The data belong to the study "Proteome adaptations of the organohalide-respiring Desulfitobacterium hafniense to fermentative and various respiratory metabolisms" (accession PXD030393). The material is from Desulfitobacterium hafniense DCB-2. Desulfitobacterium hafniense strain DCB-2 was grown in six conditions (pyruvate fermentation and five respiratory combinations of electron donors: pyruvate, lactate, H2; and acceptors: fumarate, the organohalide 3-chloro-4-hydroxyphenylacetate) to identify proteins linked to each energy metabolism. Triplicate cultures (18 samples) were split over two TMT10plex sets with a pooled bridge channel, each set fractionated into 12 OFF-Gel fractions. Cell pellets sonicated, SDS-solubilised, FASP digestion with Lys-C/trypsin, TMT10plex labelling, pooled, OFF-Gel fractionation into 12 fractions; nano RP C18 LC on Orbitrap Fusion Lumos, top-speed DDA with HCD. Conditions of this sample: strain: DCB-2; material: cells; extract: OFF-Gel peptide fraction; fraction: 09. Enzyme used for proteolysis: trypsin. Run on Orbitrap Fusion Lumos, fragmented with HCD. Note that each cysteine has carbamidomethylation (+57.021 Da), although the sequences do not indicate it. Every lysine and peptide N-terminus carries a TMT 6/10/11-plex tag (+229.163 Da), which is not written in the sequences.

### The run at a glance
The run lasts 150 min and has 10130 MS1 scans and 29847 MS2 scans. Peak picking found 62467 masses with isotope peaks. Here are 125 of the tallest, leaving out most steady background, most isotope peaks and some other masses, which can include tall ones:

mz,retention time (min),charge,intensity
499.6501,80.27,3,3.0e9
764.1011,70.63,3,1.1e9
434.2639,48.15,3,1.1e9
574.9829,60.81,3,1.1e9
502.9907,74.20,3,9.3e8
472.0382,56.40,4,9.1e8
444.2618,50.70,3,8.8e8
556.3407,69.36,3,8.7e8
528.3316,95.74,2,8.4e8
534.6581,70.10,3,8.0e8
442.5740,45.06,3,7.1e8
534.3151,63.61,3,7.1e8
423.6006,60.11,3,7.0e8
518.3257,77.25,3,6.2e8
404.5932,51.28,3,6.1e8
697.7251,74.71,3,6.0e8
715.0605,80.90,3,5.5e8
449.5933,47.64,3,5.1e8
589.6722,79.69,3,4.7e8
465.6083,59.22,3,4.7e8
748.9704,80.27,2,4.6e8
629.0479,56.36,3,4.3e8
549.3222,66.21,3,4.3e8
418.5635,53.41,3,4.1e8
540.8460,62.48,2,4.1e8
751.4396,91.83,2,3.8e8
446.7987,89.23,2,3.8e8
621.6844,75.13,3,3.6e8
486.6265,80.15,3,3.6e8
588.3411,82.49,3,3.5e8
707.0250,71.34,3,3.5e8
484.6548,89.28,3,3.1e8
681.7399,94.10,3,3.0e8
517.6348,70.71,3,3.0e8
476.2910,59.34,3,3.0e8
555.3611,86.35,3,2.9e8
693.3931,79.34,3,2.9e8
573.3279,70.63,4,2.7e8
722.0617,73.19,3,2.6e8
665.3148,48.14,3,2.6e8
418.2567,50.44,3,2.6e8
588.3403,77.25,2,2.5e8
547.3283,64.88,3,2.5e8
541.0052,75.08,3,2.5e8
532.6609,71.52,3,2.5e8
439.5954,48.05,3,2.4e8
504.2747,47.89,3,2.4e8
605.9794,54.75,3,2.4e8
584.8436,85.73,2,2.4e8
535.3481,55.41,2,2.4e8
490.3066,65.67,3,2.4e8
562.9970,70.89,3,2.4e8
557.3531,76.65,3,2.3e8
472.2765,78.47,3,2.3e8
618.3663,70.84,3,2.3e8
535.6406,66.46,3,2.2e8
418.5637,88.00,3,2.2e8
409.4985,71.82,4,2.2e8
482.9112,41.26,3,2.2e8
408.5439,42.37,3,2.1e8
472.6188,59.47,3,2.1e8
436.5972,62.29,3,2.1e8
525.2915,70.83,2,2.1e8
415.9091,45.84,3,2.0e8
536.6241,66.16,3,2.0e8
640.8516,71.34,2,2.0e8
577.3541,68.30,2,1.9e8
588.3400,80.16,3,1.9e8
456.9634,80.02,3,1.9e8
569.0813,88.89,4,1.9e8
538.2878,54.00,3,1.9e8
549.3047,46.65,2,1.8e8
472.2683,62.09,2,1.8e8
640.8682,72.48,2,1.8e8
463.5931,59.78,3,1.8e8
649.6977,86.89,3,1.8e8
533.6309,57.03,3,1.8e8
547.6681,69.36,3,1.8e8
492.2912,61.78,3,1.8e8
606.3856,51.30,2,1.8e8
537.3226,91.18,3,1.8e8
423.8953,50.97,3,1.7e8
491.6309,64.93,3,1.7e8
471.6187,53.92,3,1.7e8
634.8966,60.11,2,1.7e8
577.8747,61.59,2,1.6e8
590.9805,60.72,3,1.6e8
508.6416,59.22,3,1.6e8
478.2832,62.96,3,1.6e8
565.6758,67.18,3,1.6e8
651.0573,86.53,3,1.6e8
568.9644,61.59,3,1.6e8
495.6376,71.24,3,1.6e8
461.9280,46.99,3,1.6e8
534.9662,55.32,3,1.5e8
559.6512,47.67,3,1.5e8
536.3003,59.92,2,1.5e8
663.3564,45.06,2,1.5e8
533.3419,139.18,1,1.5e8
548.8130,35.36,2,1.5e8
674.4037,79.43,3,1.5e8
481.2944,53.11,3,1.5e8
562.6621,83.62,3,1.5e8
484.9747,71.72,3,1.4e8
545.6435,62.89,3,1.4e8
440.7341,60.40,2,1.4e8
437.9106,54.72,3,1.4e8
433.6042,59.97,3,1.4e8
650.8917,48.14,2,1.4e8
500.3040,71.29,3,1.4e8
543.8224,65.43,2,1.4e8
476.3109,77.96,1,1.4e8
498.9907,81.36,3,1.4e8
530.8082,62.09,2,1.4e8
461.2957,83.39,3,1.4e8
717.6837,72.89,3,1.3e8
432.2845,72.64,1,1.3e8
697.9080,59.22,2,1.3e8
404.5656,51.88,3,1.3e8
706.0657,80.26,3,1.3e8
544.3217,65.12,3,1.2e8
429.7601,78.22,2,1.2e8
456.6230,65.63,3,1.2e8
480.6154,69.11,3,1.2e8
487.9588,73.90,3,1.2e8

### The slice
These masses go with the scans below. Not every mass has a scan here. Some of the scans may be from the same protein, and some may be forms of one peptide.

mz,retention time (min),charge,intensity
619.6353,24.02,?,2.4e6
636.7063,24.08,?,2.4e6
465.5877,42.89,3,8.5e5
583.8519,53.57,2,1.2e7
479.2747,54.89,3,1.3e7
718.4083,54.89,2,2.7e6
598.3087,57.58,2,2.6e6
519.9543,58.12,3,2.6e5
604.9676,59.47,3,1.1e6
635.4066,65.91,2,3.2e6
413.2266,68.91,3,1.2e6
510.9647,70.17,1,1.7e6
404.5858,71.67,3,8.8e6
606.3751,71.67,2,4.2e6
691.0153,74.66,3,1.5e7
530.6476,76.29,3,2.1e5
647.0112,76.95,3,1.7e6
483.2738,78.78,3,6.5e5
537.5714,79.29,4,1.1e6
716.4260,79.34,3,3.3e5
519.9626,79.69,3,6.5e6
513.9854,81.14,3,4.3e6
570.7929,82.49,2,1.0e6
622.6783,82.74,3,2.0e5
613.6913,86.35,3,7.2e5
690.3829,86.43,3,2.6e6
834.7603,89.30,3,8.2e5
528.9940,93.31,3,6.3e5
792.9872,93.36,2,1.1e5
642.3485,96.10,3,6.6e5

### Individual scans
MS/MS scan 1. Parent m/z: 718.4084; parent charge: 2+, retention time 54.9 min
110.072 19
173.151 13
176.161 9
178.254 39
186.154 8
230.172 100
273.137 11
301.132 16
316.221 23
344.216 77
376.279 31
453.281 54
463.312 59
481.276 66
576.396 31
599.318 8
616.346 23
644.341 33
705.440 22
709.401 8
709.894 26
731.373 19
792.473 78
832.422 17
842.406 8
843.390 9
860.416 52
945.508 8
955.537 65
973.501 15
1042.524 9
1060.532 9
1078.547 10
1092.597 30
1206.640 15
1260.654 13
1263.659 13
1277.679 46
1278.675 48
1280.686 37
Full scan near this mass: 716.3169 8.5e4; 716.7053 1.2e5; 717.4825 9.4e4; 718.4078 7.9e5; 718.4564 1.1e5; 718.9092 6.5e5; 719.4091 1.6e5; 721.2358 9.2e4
Peptide call: NHYSEISK
Match confidence: 99%
Source protein: Antitoxin (Dhaf_1690, B8FPS2)
Marked peaks: intact tag (230.172), y5 (792.473), b1 (344.216), b2 (481.276), y6 (955.537), y2 (463.312), a2 (453.281), b5 (860.416), b3 (644.341), y3 (576.396), y1 (376.279), y7 (1092.597), parent-NH3++ (709.894), a3 (616.346), a1 (316.221), y4 (705.440), imm. H (110.072), b4 (731.373), a5 (832.422), int. HY (301.132), b6 (973.501), int. HY-CO (273.137), b5-NH3 (843.390), b7-H2O (1042.524), b7 (1060.532), a6 (945.508), b5-H2O (842.406), parent-H2O++ (709.401)

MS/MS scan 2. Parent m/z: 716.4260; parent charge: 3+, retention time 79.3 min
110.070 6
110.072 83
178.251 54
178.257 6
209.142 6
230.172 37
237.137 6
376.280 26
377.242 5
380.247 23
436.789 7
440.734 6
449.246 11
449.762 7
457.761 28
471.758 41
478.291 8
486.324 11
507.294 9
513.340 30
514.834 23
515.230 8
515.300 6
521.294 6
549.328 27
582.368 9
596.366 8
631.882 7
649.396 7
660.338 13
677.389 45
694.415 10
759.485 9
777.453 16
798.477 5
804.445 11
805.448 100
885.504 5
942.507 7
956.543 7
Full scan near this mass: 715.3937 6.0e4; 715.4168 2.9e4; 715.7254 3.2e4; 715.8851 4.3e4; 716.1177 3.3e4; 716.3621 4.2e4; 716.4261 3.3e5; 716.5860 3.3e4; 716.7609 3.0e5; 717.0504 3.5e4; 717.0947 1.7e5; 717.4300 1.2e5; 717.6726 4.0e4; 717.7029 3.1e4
Peptide call: KGDLVGYASGLDHK
Match confidence: 99%
Source protein: Methylated-DNA--protein-cysteine methyltransferase (Dhaf_1333, B8G271)
Marked peaks: imm. H (110.072), intact tag (230.172), y2 (513.340), y1 (376.280), b3++ (380.247), b6++ (514.834), b5++ (486.324), b3 (759.485), b7++ (596.366), b8++ (631.882), b4++ (436.789), y7 (956.543), y6 (885.504), y5 (798.477)

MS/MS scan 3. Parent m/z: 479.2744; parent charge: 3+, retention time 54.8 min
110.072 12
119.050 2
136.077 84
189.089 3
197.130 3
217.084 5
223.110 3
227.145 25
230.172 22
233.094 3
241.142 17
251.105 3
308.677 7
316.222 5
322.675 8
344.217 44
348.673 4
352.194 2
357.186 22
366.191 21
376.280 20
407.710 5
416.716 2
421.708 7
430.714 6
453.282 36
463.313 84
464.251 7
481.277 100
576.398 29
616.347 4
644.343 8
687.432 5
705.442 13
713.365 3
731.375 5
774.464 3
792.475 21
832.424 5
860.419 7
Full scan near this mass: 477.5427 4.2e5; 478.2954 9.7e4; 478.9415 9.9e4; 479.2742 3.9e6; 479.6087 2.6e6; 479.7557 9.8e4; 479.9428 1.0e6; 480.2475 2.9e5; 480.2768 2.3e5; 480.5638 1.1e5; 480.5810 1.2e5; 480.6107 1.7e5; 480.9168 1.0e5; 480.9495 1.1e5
Same neutral mass as scan 1, in a different charge state and at about the same time. The peaks in common include scan 1's b3, b4, b5, y1, y2, y3, y4 and y5.
Peptide call: NHYSEISK
Match confidence: 99%
Source protein: Antitoxin (Dhaf_1690, B8FPS2)
Marked peaks: b2 (481.277), imm. Y (136.077), y2 (463.313), b1 (344.217), a2 (453.282), y3 (576.398), intact tag (230.172), b4-H2O++ (357.186), y5 (792.475), b4++ (366.191), y1 (376.280), b2++ (241.142), y4 (705.442), imm. H (110.072), b3++ (322.675), b3 (644.343), b5 (860.419), b2-NH3 (464.251), b5-H2O++ (421.708), b5++ (430.714), a1 (316.222), b4 (731.375), y4-H2O (687.432), int. SE (217.084), a5 (832.424), a3 (616.347), int. YS (251.105), int. YS-H2O (233.094), y5-H2O (774.464), b4-H2O (713.365), int. YS-CO (223.110), int. SE-CO (189.089)

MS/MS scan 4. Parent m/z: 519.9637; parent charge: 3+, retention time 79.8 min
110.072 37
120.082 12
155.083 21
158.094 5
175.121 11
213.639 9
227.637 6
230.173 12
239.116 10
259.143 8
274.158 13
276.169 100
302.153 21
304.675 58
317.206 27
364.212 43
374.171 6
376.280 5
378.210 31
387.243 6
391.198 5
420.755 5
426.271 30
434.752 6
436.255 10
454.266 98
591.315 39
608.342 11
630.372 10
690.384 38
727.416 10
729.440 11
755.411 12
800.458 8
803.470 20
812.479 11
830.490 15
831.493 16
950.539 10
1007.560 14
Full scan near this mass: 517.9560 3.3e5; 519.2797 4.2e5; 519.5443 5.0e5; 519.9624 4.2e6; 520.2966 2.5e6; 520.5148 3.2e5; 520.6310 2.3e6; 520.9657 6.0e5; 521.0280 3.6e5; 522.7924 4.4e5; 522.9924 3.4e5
Peptide call: SHPGFLVSIDTR
Match confidence: 99%
Source protein: 2-alkenal reductase (Dhaf_4915, B8G0H3)
Marked peaks: y2 (276.169), b2 (454.266), b4++ (304.675), y5 (591.315), y6 (690.384), imm. H (110.072), b5++ (378.210), a2 (426.271), b1 (317.206), int. PG (155.083), int. PGF (302.153), y7 (803.470), y9 (1007.560), imm. F (120.082), intact tag (230.173), b5 (755.411), y1 (175.121), b4 (608.342), y8 (950.539), b2-H2O (436.255), a5 (727.416), y2-NH3 (259.143), b6++ (434.752), b2++ (227.637), y3-NH3 (374.171), y1-NH3 (158.094), y3 (391.198)

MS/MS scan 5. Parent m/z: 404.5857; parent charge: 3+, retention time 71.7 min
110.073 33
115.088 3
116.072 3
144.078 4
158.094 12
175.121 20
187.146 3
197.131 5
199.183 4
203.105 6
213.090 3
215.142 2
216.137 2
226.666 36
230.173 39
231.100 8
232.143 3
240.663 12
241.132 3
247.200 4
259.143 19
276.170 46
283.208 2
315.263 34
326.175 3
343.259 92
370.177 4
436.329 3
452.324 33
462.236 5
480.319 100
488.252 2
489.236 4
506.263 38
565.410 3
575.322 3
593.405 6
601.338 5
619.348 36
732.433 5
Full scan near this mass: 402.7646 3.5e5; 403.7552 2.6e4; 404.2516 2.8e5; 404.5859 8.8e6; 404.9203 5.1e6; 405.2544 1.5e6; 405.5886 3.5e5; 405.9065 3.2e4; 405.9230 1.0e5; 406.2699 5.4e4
Peptide call: LHILTETR
Match confidence: 99%
Source protein: DNA repair protein RadA (radA, B8G1T4)
Marked peaks: b2 (480.319), b1 (343.259), y2 (276.170), intact tag (230.173), y4 (506.263), y5 (619.348), a1 (315.263), imm. H (110.073), a2 (452.324), y1 (175.121), y2-NH3 (259.143), y1-NH3 (158.094), b2++ (240.663), int. TE (231.100), int. TE-CO (203.105), b3 (593.405), y5-H2O (601.338), y6 (732.433), int. LT-H2O (197.131), y4-NH3 (489.236), int. TE-H2O (213.090), a3 (565.410), int. LT-CO (187.146), int. LT (215.142), y4-H2O (488.252)

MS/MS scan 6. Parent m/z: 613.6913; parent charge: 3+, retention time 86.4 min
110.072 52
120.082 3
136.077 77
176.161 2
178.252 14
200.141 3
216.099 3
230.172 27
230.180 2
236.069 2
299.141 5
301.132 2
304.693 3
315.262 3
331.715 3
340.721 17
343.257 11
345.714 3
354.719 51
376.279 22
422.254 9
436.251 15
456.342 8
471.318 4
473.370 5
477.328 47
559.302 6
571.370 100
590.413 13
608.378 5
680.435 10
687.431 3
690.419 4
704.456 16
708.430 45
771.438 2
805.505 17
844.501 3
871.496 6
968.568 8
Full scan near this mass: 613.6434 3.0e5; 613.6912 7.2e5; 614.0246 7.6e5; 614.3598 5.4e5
Peptide call: LLDHYYTNITK
Match confidence: 99%
Source protein: Uncharacterized protein (Dhaf_0752, B8FW30)
Marked peaks: b3 (571.370), imm. Y (136.077), imm. H (110.072), b4++ (354.719), y2 (477.328), b4 (708.430), intact tag (230.172), y1 (376.279), y5 (805.505), y4 (704.456), b5++ (436.251), y3 (590.413), b1 (343.257), a4 (680.435), y6 (968.568), b2 (456.342), b7-H2O++ (559.302), b5 (871.496), b4-H2O (690.419), b4-H2O++ (345.714), y4-NH3 (687.431), a1 (315.262), int. TN (216.099), int. HY (301.132)

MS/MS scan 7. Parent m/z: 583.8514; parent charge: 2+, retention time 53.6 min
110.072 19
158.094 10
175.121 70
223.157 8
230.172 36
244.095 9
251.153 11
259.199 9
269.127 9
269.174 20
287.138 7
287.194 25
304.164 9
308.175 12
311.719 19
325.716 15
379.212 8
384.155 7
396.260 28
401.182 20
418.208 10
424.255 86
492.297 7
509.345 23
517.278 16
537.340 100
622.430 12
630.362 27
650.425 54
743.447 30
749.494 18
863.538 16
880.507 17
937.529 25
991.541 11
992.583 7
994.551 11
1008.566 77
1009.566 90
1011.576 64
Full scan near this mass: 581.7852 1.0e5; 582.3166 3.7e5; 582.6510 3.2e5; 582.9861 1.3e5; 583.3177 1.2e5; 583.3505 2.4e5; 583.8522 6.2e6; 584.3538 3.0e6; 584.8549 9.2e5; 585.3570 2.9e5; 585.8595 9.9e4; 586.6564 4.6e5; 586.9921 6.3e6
Peptide call: GHLIVNER
Match confidence: 99%
Source protein: FAD-dependent pyridine nucleotide-disulphide oxidoreductase (Dhaf_1505, B8FP32)
Marked peaks: b3 (537.340), b2 (424.255), y1 (175.121), b4 (650.425), intact tag (230.172), y6 (743.447), a2 (396.260), y5 (630.362), b1 (287.194), a3 (509.345), y3-NH3 (401.182), imm. H (110.072), b5 (749.494), y7 (880.507), y4 (517.278), b6 (863.538), b4++ (325.716), a4 (622.430), int. HL (251.153), y3 (418.208), y1-NH3 (158.094), y2 (304.164), a1 (259.199), int. NE (244.095), int. HL-CO (223.157), b7 (992.583), y2-NH3 (287.138)

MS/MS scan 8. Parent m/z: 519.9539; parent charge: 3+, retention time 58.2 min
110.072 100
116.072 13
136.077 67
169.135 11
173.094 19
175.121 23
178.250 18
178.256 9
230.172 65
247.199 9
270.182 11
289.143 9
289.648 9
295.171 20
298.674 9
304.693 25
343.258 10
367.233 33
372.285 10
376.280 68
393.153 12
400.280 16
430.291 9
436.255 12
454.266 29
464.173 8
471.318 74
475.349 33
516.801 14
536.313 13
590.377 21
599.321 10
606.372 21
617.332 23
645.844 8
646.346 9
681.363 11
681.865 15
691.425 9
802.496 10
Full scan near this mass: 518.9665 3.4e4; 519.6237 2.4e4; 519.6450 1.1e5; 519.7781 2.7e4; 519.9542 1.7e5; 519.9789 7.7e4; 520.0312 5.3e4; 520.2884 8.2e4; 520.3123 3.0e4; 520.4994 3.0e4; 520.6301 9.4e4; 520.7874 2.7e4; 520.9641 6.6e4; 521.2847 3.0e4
Peptide call: HSYYSTDVK
Match confidence: 99%
Source protein: Uncharacterized protein (Dhaf_0983, B8FYF6)
Marked peaks: imm. H (110.072), y1 (376.280), imm. Y (136.077), intact tag (230.172), b1 (367.233), y2 (475.349), b2 (454.266), b3 (617.332), y3 (590.377), b2-H2O (436.255), b3-H2O (599.321), y4 (691.425)

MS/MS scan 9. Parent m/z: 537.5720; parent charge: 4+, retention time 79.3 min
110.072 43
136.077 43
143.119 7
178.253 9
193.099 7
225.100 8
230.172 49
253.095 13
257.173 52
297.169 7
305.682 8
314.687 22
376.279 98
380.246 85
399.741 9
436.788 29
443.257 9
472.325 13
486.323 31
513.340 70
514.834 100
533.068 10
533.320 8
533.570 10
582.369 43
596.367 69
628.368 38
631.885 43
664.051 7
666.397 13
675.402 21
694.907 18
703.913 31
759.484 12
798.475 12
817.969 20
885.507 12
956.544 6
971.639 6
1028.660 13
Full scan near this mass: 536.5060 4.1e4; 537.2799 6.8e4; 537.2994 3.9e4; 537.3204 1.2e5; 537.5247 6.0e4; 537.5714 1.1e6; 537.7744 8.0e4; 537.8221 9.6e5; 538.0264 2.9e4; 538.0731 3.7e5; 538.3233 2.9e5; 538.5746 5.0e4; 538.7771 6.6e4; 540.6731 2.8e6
The same neutral mass as scan 2, in a different charge state and at about the same time. Shared peaks include scan 2's b6++, b7++, b8++, y1, y2, y5, y6 and y7.
Peptide call: KGDLVGYASGLDHK
Match confidence: 99%
Source protein: Methylated-DNA--protein-cysteine methyltransferase (Dhaf_1333, B8G271)
Marked peaks: b6++ (514.834), y1 (376.279), b3++ (380.246), y2 (513.340), b7++ (596.367), y2++ (257.173), intact tag (230.172), b8++ (631.885), imm. H (110.072), imm. Y (136.077), y3 (628.368), b10++ (703.913), b5++ (486.323), b4++ (436.788), y3++ (314.687), b9++ (675.402), b12++ (817.969), b10-H2O++ (694.907), b6 (1028.660), b9-H2O++ (666.397), int. DH (253.095), y6 (885.507), y5 (798.475), b3 (759.484), parent-NH3++++ iso1 (533.570), parent-H2O++++ (533.068), y6++ (443.257), y5++ (399.741), y3-H2O++ (305.682), int. DH-CO (225.100), parent-NH3++++ (533.320), y7 (956.544), b5 (971.639)

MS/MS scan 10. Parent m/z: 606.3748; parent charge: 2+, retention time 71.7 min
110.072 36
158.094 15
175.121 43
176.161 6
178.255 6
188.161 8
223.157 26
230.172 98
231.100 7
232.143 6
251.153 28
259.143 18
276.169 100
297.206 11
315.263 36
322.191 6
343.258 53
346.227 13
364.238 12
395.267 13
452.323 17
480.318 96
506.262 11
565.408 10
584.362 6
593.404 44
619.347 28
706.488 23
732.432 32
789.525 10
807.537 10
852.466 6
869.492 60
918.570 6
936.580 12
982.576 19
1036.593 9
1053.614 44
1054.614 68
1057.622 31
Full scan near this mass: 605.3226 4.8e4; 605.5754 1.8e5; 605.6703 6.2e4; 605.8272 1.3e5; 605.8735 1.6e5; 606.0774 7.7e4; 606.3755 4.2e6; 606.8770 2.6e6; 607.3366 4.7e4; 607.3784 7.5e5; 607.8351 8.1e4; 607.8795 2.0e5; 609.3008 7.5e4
The same neutral mass as scan 5, in a different charge state and at about the same time. Shared peaks include that scan's b1, b2, b3, y1, y2, y4, y5 and y6.
Peptide call: LHILTETR
Match confidence: 99%
Source protein: DNA repair protein RadA (radA, B8G1T4)
Marked peaks: y2 (276.169), intact tag (230.172), b2 (480.318), y7 (869.492), b1 (343.258), b3 (593.404), y1 (175.121), imm. H (110.072), a1 (315.263), y6 (732.432), int. HI (251.153), y5 (619.347), int. HI-CO (223.157), b4 (706.488), y2-NH3 (259.143), a2 (452.323), y1-NH3 (158.094), b5-H2O++ (395.267), b6 (936.580), int. HIL (364.238), y4 (506.262), b5-H2O (789.525), b5 (807.537), a3 (565.408), int. TE (231.100), b6-H2O (918.570), y7-NH3 (852.466)

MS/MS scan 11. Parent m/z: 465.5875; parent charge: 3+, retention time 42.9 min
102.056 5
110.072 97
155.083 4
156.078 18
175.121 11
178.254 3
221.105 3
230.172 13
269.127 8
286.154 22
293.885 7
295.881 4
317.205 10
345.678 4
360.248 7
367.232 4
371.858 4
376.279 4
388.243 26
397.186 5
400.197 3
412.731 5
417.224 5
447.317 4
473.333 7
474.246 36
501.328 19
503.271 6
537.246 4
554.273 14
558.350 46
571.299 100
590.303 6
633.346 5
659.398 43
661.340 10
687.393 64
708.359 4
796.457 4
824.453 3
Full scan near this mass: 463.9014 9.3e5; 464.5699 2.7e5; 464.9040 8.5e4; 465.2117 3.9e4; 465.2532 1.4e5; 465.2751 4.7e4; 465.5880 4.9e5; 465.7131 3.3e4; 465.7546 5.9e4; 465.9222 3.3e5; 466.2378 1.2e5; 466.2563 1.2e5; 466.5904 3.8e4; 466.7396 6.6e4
Peptide call: SALGEHPGNQR
Match confidence: 99%
Source protein: Uncharacterized protein (Dhaf_0983, B8FYF6)
Marked peaks: y5 (571.299), imm. H (110.072), b5 (687.393), b4 (558.350), a5 (659.398), y4 (474.246), b2 (388.243), y5++ (286.154), b3 (501.328), y5-NH3 (554.273), intact tag (230.172), y1 (175.121), b1 (317.205), int. PGN (269.127), a3 (473.333), a2 (360.248), y3 (417.224), int. PGNQ (397.186), b6++ (412.731), imm. E (102.056), a6 (796.457), y6 (708.359), int. PG (155.083), b6 (824.453), y3-NH3 (400.197)

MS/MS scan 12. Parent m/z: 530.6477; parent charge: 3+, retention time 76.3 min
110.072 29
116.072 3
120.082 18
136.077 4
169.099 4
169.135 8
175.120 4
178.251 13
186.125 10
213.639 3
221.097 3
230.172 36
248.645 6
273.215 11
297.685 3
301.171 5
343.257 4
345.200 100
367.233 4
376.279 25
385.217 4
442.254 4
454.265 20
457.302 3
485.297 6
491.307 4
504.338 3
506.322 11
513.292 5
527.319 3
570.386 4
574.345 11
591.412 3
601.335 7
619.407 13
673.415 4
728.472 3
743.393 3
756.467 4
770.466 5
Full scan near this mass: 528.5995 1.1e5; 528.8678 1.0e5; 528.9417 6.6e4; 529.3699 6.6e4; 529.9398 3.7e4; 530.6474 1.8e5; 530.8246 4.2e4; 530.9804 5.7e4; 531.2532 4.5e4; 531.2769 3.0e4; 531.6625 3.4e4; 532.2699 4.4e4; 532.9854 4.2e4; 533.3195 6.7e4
Peptide call: IYLHPVM(+15.99)DK
Match confidence: 99%
Source protein: 4Fe-4S ferredoxin-type domain-containing protein (Dhaf_1875, B8FQM6)
Marked peaks: intact tag (230.172), imm. H (110.072), y1 (376.279), b3 (619.407), b2 (506.322), y3-CH4SO (574.345), y5-CH4SO (770.466), b1 (343.257), y2 (491.307), imm. Y (136.077), y4-CH4SO (673.415), b4 (756.467), a4 (728.472), a3 (591.412)

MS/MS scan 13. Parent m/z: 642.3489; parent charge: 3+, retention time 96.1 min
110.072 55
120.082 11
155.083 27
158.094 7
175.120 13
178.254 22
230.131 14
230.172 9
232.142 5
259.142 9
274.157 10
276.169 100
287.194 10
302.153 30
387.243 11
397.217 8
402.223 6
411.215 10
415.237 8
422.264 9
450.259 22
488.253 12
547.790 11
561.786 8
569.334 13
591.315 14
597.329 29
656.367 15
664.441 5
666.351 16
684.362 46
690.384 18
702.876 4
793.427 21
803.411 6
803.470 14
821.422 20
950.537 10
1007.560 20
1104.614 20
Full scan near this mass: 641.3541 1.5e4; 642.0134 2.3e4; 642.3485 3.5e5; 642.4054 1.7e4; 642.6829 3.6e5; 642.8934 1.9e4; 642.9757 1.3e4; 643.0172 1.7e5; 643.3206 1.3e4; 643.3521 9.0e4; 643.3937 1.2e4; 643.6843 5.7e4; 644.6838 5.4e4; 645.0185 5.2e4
Compared with scan 4, this peptide measures about 367.16 Da heavier. Shared peaks include scan 4's y1, y2, y5, y6, y7, y8 and y9. Moved by the same mass, divided by the ion's charge: that scan's b1 to 684.362 (b4 here), b2 to 821.422 (b5 here), b2++ to 411.215 (b5++ here), b4++ to 488.253 (b7++ here), b5++ to 561.786 (b8++ here).
Peptide call: GYFSHPGFLVSIDTR
Match confidence: 99%
Source protein: 2-alkenal reductase (Dhaf_4915, B8G0H3)
Marked peaks: y2 (276.169), imm. H (110.072), b4 (684.362), int. PGF (302.153), b3 (597.329), int. PG (155.083), b2 (450.259), a5 (793.427), y10 (1104.614), b5 (821.422), y9 (1007.560), y6 (690.384), b4-H2O (666.351), a4 (656.367), y5 (591.315), y7 (803.470), y1 (175.120), a3 (569.334), b7++ (488.253), imm. F (120.082), y8 (950.537), b5++ (411.215), b1 (287.194), y2-NH3 (259.142), intact tag (230.172), a2 (422.264), int. PGFL (415.237), b8++ (561.786), y1-NH3 (158.094), b5-H2O (803.411)

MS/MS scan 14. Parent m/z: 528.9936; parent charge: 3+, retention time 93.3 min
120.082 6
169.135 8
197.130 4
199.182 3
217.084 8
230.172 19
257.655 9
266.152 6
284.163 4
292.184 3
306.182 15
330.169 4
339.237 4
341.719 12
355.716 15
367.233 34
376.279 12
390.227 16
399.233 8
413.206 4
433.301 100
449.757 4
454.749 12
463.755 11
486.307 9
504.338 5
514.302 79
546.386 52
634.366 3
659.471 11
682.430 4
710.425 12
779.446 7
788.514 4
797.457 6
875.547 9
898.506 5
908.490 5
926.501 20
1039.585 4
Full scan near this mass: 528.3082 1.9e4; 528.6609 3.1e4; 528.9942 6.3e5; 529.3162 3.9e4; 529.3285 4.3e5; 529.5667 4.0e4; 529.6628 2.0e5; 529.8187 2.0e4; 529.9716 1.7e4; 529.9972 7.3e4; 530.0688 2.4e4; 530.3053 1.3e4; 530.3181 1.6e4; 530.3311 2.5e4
Peptide call: HFPVSELLGK
Match confidence: 99%
Source protein: Methylated-DNA--protein-cysteine methyltransferase (Dhaf_1333, B8G271)
Marked peaks: y2 (433.301), b2 (514.302), y3 (546.386), b1 (367.233), b6 (926.501), intact tag (230.172), b5-H2O++ (390.227), b3++ (306.182), b4++ (355.716), b6-H2O++ (454.749), y1 (376.279), b4 (710.425), y4 (659.471), b6++ (463.755), a2 (486.307), y6 (875.547), b2++ (257.655), int. SE (217.084), b5++ (399.233), int. PV-CO (169.135), b5-H2O (779.446), imm. F (120.082), b5 (797.457), int. PVS-H2O (266.152), a6 (898.506), b6-H2O (908.490), a1 (339.237), a4 (682.430), b7 (1039.585), int. PV (197.130), int. PVS (284.163), y5 (788.514), int. SEL (330.169), int. PVSE (413.206)

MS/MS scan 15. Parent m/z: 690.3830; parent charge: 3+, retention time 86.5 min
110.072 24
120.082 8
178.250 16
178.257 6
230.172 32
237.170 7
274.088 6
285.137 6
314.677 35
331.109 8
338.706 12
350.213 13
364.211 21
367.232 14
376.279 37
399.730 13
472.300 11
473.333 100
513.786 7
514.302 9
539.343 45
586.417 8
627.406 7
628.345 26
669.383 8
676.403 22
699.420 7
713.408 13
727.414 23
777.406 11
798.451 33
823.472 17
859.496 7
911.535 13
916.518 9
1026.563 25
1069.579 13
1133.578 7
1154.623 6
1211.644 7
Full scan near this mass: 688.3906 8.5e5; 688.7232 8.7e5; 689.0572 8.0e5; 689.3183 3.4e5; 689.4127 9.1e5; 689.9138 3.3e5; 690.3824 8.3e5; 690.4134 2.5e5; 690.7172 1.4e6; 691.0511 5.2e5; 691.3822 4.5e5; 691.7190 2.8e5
Peptide call: LEM(+15.99)TGPTTGIFHYK
Match confidence: 99%
Source protein: Uncharacterized protein (Dhaf_0752, B8FW30)
Marked peaks: y2 (539.343), y1 (376.279), intact tag (230.172), imm. H (110.072), y3 (676.403), y4 (823.472), b9-CH4SO (1069.579), b5-CH4SO (713.408), y3++ (338.706), b5 (777.406), b2 (472.300), imm. F (120.082), b9 (1133.578)

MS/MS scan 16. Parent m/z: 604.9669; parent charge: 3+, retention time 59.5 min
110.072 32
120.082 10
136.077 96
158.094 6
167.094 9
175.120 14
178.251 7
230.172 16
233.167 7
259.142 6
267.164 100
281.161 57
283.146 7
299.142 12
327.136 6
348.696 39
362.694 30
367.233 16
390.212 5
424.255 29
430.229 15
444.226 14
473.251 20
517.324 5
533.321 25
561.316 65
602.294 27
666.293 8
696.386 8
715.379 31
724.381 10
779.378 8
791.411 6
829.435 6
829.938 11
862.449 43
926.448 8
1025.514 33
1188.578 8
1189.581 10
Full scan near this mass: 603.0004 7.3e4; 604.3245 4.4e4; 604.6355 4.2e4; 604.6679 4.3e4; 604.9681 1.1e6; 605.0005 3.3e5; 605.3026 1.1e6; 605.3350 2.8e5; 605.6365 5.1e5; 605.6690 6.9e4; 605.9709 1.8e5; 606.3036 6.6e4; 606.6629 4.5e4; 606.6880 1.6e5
Peptide call: HGHYYFIEM(+15.99)NTR
Match confidence: 99%
Source protein: Biotin carboxylase (Dhaf_3507, B8FQ64)
Marked peaks: imm. Y (136.077), b3 (561.316), b3++ (281.161), y7-CH4SO (862.449), y8-CH4SO (1025.514), imm. H (110.072), y6-CH4SO (715.379), b4++ (362.694), b2 (424.255), y5-CH4SO (602.294), a3 (533.321), y4-CH4SO (473.251), intact tag (230.172), b1 (367.233), y1 (175.120), b5++ (444.226), int. YY-CO (299.142), b4 (724.381), imm. F (120.082), y9-CH4SO iso1 (1189.581), y5 (666.293), y7 (926.448), y9-CH4SO (1188.578), a4 (696.386), y6 (779.378), y2-NH3 (259.142), y1-NH3 (158.094), int. YY (327.136), y3 (390.212)

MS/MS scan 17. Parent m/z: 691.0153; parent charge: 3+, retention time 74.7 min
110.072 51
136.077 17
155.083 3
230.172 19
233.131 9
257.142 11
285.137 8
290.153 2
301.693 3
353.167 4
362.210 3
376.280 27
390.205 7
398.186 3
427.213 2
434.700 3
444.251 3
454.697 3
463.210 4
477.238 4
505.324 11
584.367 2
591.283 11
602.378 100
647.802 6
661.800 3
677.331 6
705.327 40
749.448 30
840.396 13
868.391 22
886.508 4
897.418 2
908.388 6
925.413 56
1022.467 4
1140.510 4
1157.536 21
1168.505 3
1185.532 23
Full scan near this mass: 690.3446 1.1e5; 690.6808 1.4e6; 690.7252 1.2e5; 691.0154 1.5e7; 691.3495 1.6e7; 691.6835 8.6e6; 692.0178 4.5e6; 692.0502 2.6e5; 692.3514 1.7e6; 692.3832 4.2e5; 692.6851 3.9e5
Peptide call: CSNNYGPYHFPEK
Match confidence: 99%
Source protein: dTDP-glucose 4,6-dehydratase (Dhaf_4468, B8FVR9)
Marked peaks: y3 (602.378), b6 (925.413), imm. H (110.072), b4 (705.327), y4 (749.448), y1 (376.280), b8 (1185.532), b5 (868.391), a8 (1157.536), intact tag (230.172), imm. Y (136.077), a5 (840.396), int. HF-CO (257.142), y2 (505.324), b3 (591.283), int. HF (285.137), b1 (390.205), a4 (677.331), b6-NH3 (908.388), y5 (886.508), b2 (477.238), b7 (1022.467), y3++ (301.693), b9++ (661.800), a1 (362.210), int. PYH (398.186), b8-NH3 (1168.505), int. GP (155.083), a6 (897.418), y3-H2O (584.367)

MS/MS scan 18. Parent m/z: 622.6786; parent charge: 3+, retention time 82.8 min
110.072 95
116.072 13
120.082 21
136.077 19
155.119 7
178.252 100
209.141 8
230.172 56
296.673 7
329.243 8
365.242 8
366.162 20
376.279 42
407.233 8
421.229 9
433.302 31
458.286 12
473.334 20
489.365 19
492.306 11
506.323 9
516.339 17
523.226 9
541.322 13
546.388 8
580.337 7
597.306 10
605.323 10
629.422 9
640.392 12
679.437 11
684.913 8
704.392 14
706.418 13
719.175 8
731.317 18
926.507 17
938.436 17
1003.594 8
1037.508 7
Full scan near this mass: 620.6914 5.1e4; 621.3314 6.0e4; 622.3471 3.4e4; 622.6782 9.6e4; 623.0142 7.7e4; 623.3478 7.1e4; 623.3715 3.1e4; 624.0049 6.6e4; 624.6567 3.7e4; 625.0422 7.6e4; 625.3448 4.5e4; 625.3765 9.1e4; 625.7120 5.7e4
Peptide call: IDM(+15.99)VHVGYCIGK
Match confidence: 99%
Source protein: GCN5-related N-acetyltransferase (Dhaf_1259, B8G1A1)
Marked peaks: imm. H (110.072), intact tag (230.172), y1 (376.279), y2 (433.302), imm. Y (136.077), y6 (926.507), b4 (704.392), y4 (706.418), b3-CH4SO (541.322), b4-CH4SO (640.392), b2 (458.286), b3 (605.323), b5++ (421.229), y3 (546.388)

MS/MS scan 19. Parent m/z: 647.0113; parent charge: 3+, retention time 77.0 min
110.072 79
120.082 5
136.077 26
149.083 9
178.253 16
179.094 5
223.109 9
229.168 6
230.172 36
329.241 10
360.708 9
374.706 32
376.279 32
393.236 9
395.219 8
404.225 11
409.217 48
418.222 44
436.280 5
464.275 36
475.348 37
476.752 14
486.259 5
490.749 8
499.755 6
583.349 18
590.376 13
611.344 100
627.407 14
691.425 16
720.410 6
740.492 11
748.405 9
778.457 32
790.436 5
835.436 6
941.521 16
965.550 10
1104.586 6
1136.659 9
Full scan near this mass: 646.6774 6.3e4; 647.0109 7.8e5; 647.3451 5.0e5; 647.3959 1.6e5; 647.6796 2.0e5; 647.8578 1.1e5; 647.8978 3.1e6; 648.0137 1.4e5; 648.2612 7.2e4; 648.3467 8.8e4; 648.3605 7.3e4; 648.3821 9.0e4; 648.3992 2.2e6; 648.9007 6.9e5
Against scan 8, the neutral mass is about 381.17 Da heavier. Shared peaks include that scan's y1, y2, y3 and y4. Shifted by that mass: scan 8's b1 to 748.405 (b4 here), b2 to 835.436 (b5 here).
Peptide call: YAFHSYYSTDVK
Match confidence: 99%
Source protein: Uncharacterized protein (Dhaf_0983, B8FYF6)
Marked peaks: b3 (611.344), imm. H (110.072), b5-H2O++ (409.217), b5++ (418.222), y2 (475.348), b2 (464.275), intact tag (230.172), b4++ (374.706), y5 (778.457), y1 (376.279), imm. Y (136.077), a3 (583.349), y6 (941.521), y4 (691.425), y3 (590.376), b1 (393.236), b4 (748.405), b6-H2O++ (490.749), y7 (1104.586), b5 (835.436), a4 (720.410), b6++ (499.755), a2 (436.280), imm. F (120.082)

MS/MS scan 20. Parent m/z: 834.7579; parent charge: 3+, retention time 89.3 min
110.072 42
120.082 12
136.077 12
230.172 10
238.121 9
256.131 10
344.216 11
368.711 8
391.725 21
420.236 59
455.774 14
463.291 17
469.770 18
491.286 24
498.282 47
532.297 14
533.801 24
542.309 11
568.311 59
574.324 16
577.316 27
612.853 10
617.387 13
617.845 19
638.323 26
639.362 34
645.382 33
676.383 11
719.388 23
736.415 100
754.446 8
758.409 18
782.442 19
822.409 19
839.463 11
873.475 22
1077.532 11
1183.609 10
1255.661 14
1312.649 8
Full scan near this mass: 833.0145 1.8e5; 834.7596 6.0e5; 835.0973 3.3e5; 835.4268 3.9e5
Peptide call: NFM(+15.99)PSPGTIEFYHPPGGPGVR
Match confidence: 99%
Source protein: Biotin carboxylase (Dhaf_3507, B8FQ64)
Marked peaks: y8 (736.415), imm. H (110.072), y7 (639.362), b3 (638.323), b2 (491.286), y8-NH3 (719.388), y9 (873.475), b5 (822.409), b5-CH4SO (758.409), a2 (463.291), b3-CH4SO (574.324), b10-CH4SO (1255.661), imm. F (120.082), imm. Y (136.077), b1 (344.216), y6 (542.309), b8 (1077.532), int. PGT (256.131), y11 (1183.609), intact tag (230.172), int. PGT-H2O (238.121), y8++ (368.711), y12 (1312.649)

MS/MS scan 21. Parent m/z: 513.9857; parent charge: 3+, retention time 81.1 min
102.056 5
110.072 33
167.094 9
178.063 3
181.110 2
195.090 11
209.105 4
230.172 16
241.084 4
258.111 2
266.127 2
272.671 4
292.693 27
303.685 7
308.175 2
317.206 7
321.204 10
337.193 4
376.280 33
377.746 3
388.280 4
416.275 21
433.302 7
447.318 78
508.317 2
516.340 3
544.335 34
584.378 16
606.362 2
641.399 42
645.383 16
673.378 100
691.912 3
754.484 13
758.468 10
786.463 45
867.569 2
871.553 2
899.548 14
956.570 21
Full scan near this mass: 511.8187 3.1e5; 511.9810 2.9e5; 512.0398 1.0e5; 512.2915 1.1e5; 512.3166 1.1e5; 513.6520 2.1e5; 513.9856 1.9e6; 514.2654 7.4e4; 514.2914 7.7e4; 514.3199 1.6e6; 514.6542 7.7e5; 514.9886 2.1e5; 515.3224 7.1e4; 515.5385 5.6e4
Peptide call: SVQELLGHAK
Match confidence: 99%
Source protein: Tyrosine recombinase XerC (xerC, B8FRH1)
Marked peaks: b4 (673.378), y2 (447.318), b5 (786.463), y4 (641.399), b3 (544.335), imm. H (110.072), y1 (376.280), y3++ (292.693), b7 (956.570), b2 (416.275), a4 (645.383), y3 (584.378), intact tag (230.172), b6 (899.548), y5 (754.484), int. GH (195.090), y4++ (321.204), a5 (758.468), int. GH-CO (167.094), b1 (317.206), imm. E (102.056), a2 (388.280), int. HA (209.105), a3 (516.340), y5++ (377.746), a6 (871.553), int. GHA (266.127), int. LGH (308.175), int. QE (258.111), int. HA-CO (181.110), y6 (867.569)

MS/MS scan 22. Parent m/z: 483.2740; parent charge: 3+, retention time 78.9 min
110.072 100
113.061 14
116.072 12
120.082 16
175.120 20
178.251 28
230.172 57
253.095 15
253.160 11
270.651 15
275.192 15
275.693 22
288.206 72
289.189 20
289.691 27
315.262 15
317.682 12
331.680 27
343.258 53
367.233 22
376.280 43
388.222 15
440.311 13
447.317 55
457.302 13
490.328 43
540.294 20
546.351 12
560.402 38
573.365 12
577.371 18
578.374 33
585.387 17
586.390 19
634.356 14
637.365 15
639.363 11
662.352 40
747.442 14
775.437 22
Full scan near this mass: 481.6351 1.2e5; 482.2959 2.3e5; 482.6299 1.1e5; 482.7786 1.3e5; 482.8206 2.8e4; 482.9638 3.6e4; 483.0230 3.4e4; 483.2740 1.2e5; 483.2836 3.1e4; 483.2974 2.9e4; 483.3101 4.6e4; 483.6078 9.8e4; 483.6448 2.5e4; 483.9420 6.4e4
Peptide call: LFM(+15.99)ATVHDIR
Match confidence: 99%
Source protein: ABC-2 type transporter (Dhaf_2002, B8FRC4)
Marked peaks: imm. H (110.072), y2 (288.206), intact tag (230.172), b1 (343.258), b2 (490.328), y4 (540.294), y1 (175.120), imm. F (120.082), b3 (637.365), a1 (315.262), y4++ (270.651), b3-CH4SO (573.365), y5 (639.363)

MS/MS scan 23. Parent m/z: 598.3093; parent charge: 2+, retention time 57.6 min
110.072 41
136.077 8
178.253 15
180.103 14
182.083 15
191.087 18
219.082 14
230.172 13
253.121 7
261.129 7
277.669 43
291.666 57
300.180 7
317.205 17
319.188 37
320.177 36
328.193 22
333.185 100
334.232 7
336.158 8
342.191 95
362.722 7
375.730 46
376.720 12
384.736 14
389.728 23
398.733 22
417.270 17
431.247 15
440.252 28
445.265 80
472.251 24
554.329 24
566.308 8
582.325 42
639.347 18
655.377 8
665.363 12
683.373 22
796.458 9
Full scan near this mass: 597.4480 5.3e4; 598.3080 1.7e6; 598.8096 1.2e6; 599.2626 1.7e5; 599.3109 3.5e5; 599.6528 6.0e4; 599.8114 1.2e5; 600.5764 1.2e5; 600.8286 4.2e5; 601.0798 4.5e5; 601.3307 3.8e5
Peptide call: SQHTLM(+15.99)AY
Match confidence: 99%
Source protein: Tyrosine recombinase XerC (xerC, B8FRH1)
Marked peaks: b4-H2O++ (333.185), b4++ (342.191), b2 (445.265), b3 (582.325), imm. H (110.072), a3 (554.329), b6++ (472.251), b5-H2O++ (389.728), b4 (683.373), b5++ (398.733), int. M(+15.99)A-CO (191.087), a2 (417.270), b1 (317.205), y1 (182.083), int. M(+15.99)A (219.082), intact tag (230.172), b4-H2O (665.363), b5 (796.458), parent-CH4SO++ (566.308), imm. Y (136.077), y3-CH4SO (336.158), a4 (655.377), int. LM(+15.99) (261.129), y2 (253.121)

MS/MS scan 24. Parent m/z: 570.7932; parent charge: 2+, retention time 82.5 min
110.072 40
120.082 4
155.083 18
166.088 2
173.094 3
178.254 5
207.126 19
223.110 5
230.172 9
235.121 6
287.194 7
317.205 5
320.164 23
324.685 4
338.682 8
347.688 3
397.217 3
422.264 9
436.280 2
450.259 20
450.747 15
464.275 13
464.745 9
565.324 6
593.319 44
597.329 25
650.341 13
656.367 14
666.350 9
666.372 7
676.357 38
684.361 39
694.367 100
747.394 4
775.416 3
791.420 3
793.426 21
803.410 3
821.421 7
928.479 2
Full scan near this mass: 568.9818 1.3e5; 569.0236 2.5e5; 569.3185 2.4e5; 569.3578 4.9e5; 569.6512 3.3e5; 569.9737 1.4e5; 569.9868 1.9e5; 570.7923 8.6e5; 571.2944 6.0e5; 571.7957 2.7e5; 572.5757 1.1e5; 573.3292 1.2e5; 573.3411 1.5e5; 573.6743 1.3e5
Relative to scan 13, the neutral mass is about 784.45 Da lighter. Shared peaks include that scan's b1, b2, b3, b4 and b5. Shifted by that mass: scan 13's y8 to 166.088 (y1 here), y9 to 223.110 (y2 here), y10 to 320.164 (y3 here).
Peptide call: GYFSHPGF
Match confidence: 99%
Source protein: 2-alkenal reductase (Dhaf_4915, B8G0H3)
Marked peaks: imm. H (110.072), b4 (684.361), b3 (597.329), y3 (320.164), a5 (793.426), b2 (450.259), a4 (656.367), intact tag (230.172), b4-H2O (666.350), a2 (422.264), b5 (821.421), b1 (287.194), y2 (223.110), imm. F (120.082), b5-H2O (803.410), y1 (166.088)

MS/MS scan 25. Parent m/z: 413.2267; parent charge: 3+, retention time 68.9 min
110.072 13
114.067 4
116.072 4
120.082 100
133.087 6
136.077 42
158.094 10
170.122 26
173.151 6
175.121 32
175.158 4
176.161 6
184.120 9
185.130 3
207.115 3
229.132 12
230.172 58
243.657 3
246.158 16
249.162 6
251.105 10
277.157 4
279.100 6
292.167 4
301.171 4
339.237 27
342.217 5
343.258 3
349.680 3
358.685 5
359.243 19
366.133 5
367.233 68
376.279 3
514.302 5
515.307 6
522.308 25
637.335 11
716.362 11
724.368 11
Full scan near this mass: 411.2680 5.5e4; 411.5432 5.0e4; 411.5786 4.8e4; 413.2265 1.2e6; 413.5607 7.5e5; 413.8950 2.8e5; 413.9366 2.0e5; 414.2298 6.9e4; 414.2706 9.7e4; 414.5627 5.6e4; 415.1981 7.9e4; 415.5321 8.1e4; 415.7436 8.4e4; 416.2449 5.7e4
Peptide call: HFSDYLAR
Match confidence: 99%
Source protein: histidine kinase (Dhaf_1366, B8G2A4)
Marked peaks: imm. F (120.082), b1 (367.233), intact tag (230.172), imm. Y (136.077), y1 (175.121), a1 (339.237), y4 (522.308), y3 (359.243), y2 (246.158), imm. H (110.072), y2-NH3 (229.132), y5 (637.335), b4 (716.362), y6 (724.368), y1-NH3 (158.094), int. DY-CO (251.105), b1++ (184.120), int. YL-CO (249.162), int. DY (279.100), y3-NH3 (342.217), b2 (514.302), b4++ (358.685), int. SDY (366.133), b3-H2O++ (292.167), b3++ (301.171), int. YL (277.157), int. LA (185.130), b4-H2O++ (349.680)

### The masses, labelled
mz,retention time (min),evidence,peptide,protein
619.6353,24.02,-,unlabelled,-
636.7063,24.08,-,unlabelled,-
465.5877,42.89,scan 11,SALGEHPGNQR,Uncharacterized protein (B8FYF6)
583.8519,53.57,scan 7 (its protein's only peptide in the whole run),GHLIVNER,FAD-dependent pyridine nucleotide-disulphide oxidoreductase (B8FP32) (rests on one peptide)
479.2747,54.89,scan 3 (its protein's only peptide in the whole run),NHYSEISK,Antitoxin (B8FPS2) (rests on one peptide)
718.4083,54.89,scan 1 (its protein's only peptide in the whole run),NHYSEISK,Antitoxin (B8FPS2) (rests on one peptide)
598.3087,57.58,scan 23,SQHTLM(+15.99)AY,xerC
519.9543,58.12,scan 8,HSYYSTDVK,Uncharacterized protein (B8FYF6)
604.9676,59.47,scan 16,HGHYYFIEM(+15.99)NTR,Biotin carboxylase (B8FQ64)
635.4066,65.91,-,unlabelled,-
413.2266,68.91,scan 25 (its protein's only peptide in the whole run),HFSDYLAR,histidine kinase (B8G2A4) (rests on one peptide)
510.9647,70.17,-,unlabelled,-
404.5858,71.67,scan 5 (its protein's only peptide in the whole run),LHILTETR,radA (rests on one peptide)
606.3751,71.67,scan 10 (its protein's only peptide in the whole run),LHILTETR,radA (rests on one peptide)
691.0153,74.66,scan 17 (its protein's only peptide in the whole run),CSNNYGPYHFPEK,"dTDP-glucose 4,6-dehydratase (B8FVR9) (rests on one peptide)"
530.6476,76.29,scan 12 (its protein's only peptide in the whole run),IYLHPVM(+15.99)DK,4Fe-4S ferredoxin-type domain-containing protein (B8FQM6) (rests on one peptide)
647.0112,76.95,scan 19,YAFHSYYSTDVK,Uncharacterized protein (B8FYF6)
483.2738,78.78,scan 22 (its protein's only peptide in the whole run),LFM(+15.99)ATVHDIR,ABC-2 type transporter (B8FRC4) (rests on one peptide)
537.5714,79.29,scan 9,KGDLVGYASGLDHK,Methylated-DNA--protein-cysteine methyltransferase (B8G271)
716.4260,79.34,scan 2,KGDLVGYASGLDHK,Methylated-DNA--protein-cysteine methyltransferase (B8G271)
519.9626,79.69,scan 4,SHPGFLVSIDTR,2-alkenal reductase (B8G0H3)
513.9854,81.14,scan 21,SVQELLGHAK,xerC
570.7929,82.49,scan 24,GYFSHPGF,2-alkenal reductase (B8G0H3)
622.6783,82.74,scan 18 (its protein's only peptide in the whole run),IDM(+15.99)VHVGYCIGK,GCN5-related N-acetyltransferase (B8G1A1) (rests on one peptide)
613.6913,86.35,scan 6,LLDHYYTNITK,Uncharacterized protein (B8FW30)
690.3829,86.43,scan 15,LEM(+15.99)TGPTTGIFHYK,Uncharacterized protein (B8FW30)
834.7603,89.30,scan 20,NFM(+15.99)PSPGTIEFYHPPGGPGVR,Biotin carboxylase (B8FQ64)
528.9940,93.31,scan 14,HFPVSELLGK,Methylated-DNA--protein-cysteine methyltransferase (B8G271)
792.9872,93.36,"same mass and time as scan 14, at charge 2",HFPVSELLGK,Methylated-DNA--protein-cysteine methyltransferase (B8G271)
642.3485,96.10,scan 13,GYFSHPGFLVSIDTR,2-alkenal reductase (B8G0H3)

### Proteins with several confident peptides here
- Scans 2, 9 and 14: 2 peptides of Methylated-DNA--protein-cysteine methyltransferase (Dhaf_1333, B8G271). These scans cover residues 207-216 and 365-378 of its 391 residues.
- Scans 4, 13 and 24: 3 peptides of 2-alkenal reductase (Dhaf_4915, B8G0H3). These scans cover residues 284-298 of its 385 residues.
- Scans 6 and 15: 2 peptides of Uncharacterized protein (Dhaf_0752, B8FW30). These scans cover residues 48-61 and 278-288 of its 600 residues.
- Scans 8, 11 and 19: 3 peptides of Uncharacterized protein (Dhaf_0983, B8FYF6). These scans cover residues 60-70 and 140-151 of its 298 residues.
- Scans 16 and 20: 2 peptides of Biotin carboxylase (Dhaf_3507, B8FQ64). These scans cover residues 281-292 and 347-367 of its 448 residues.
- Scans 21 and 23: 2 peptides of Tyrosine recombinase XerC (xerC, B8FRH1). These scans cover residues 20-27 and 260-269 of its 298 residues.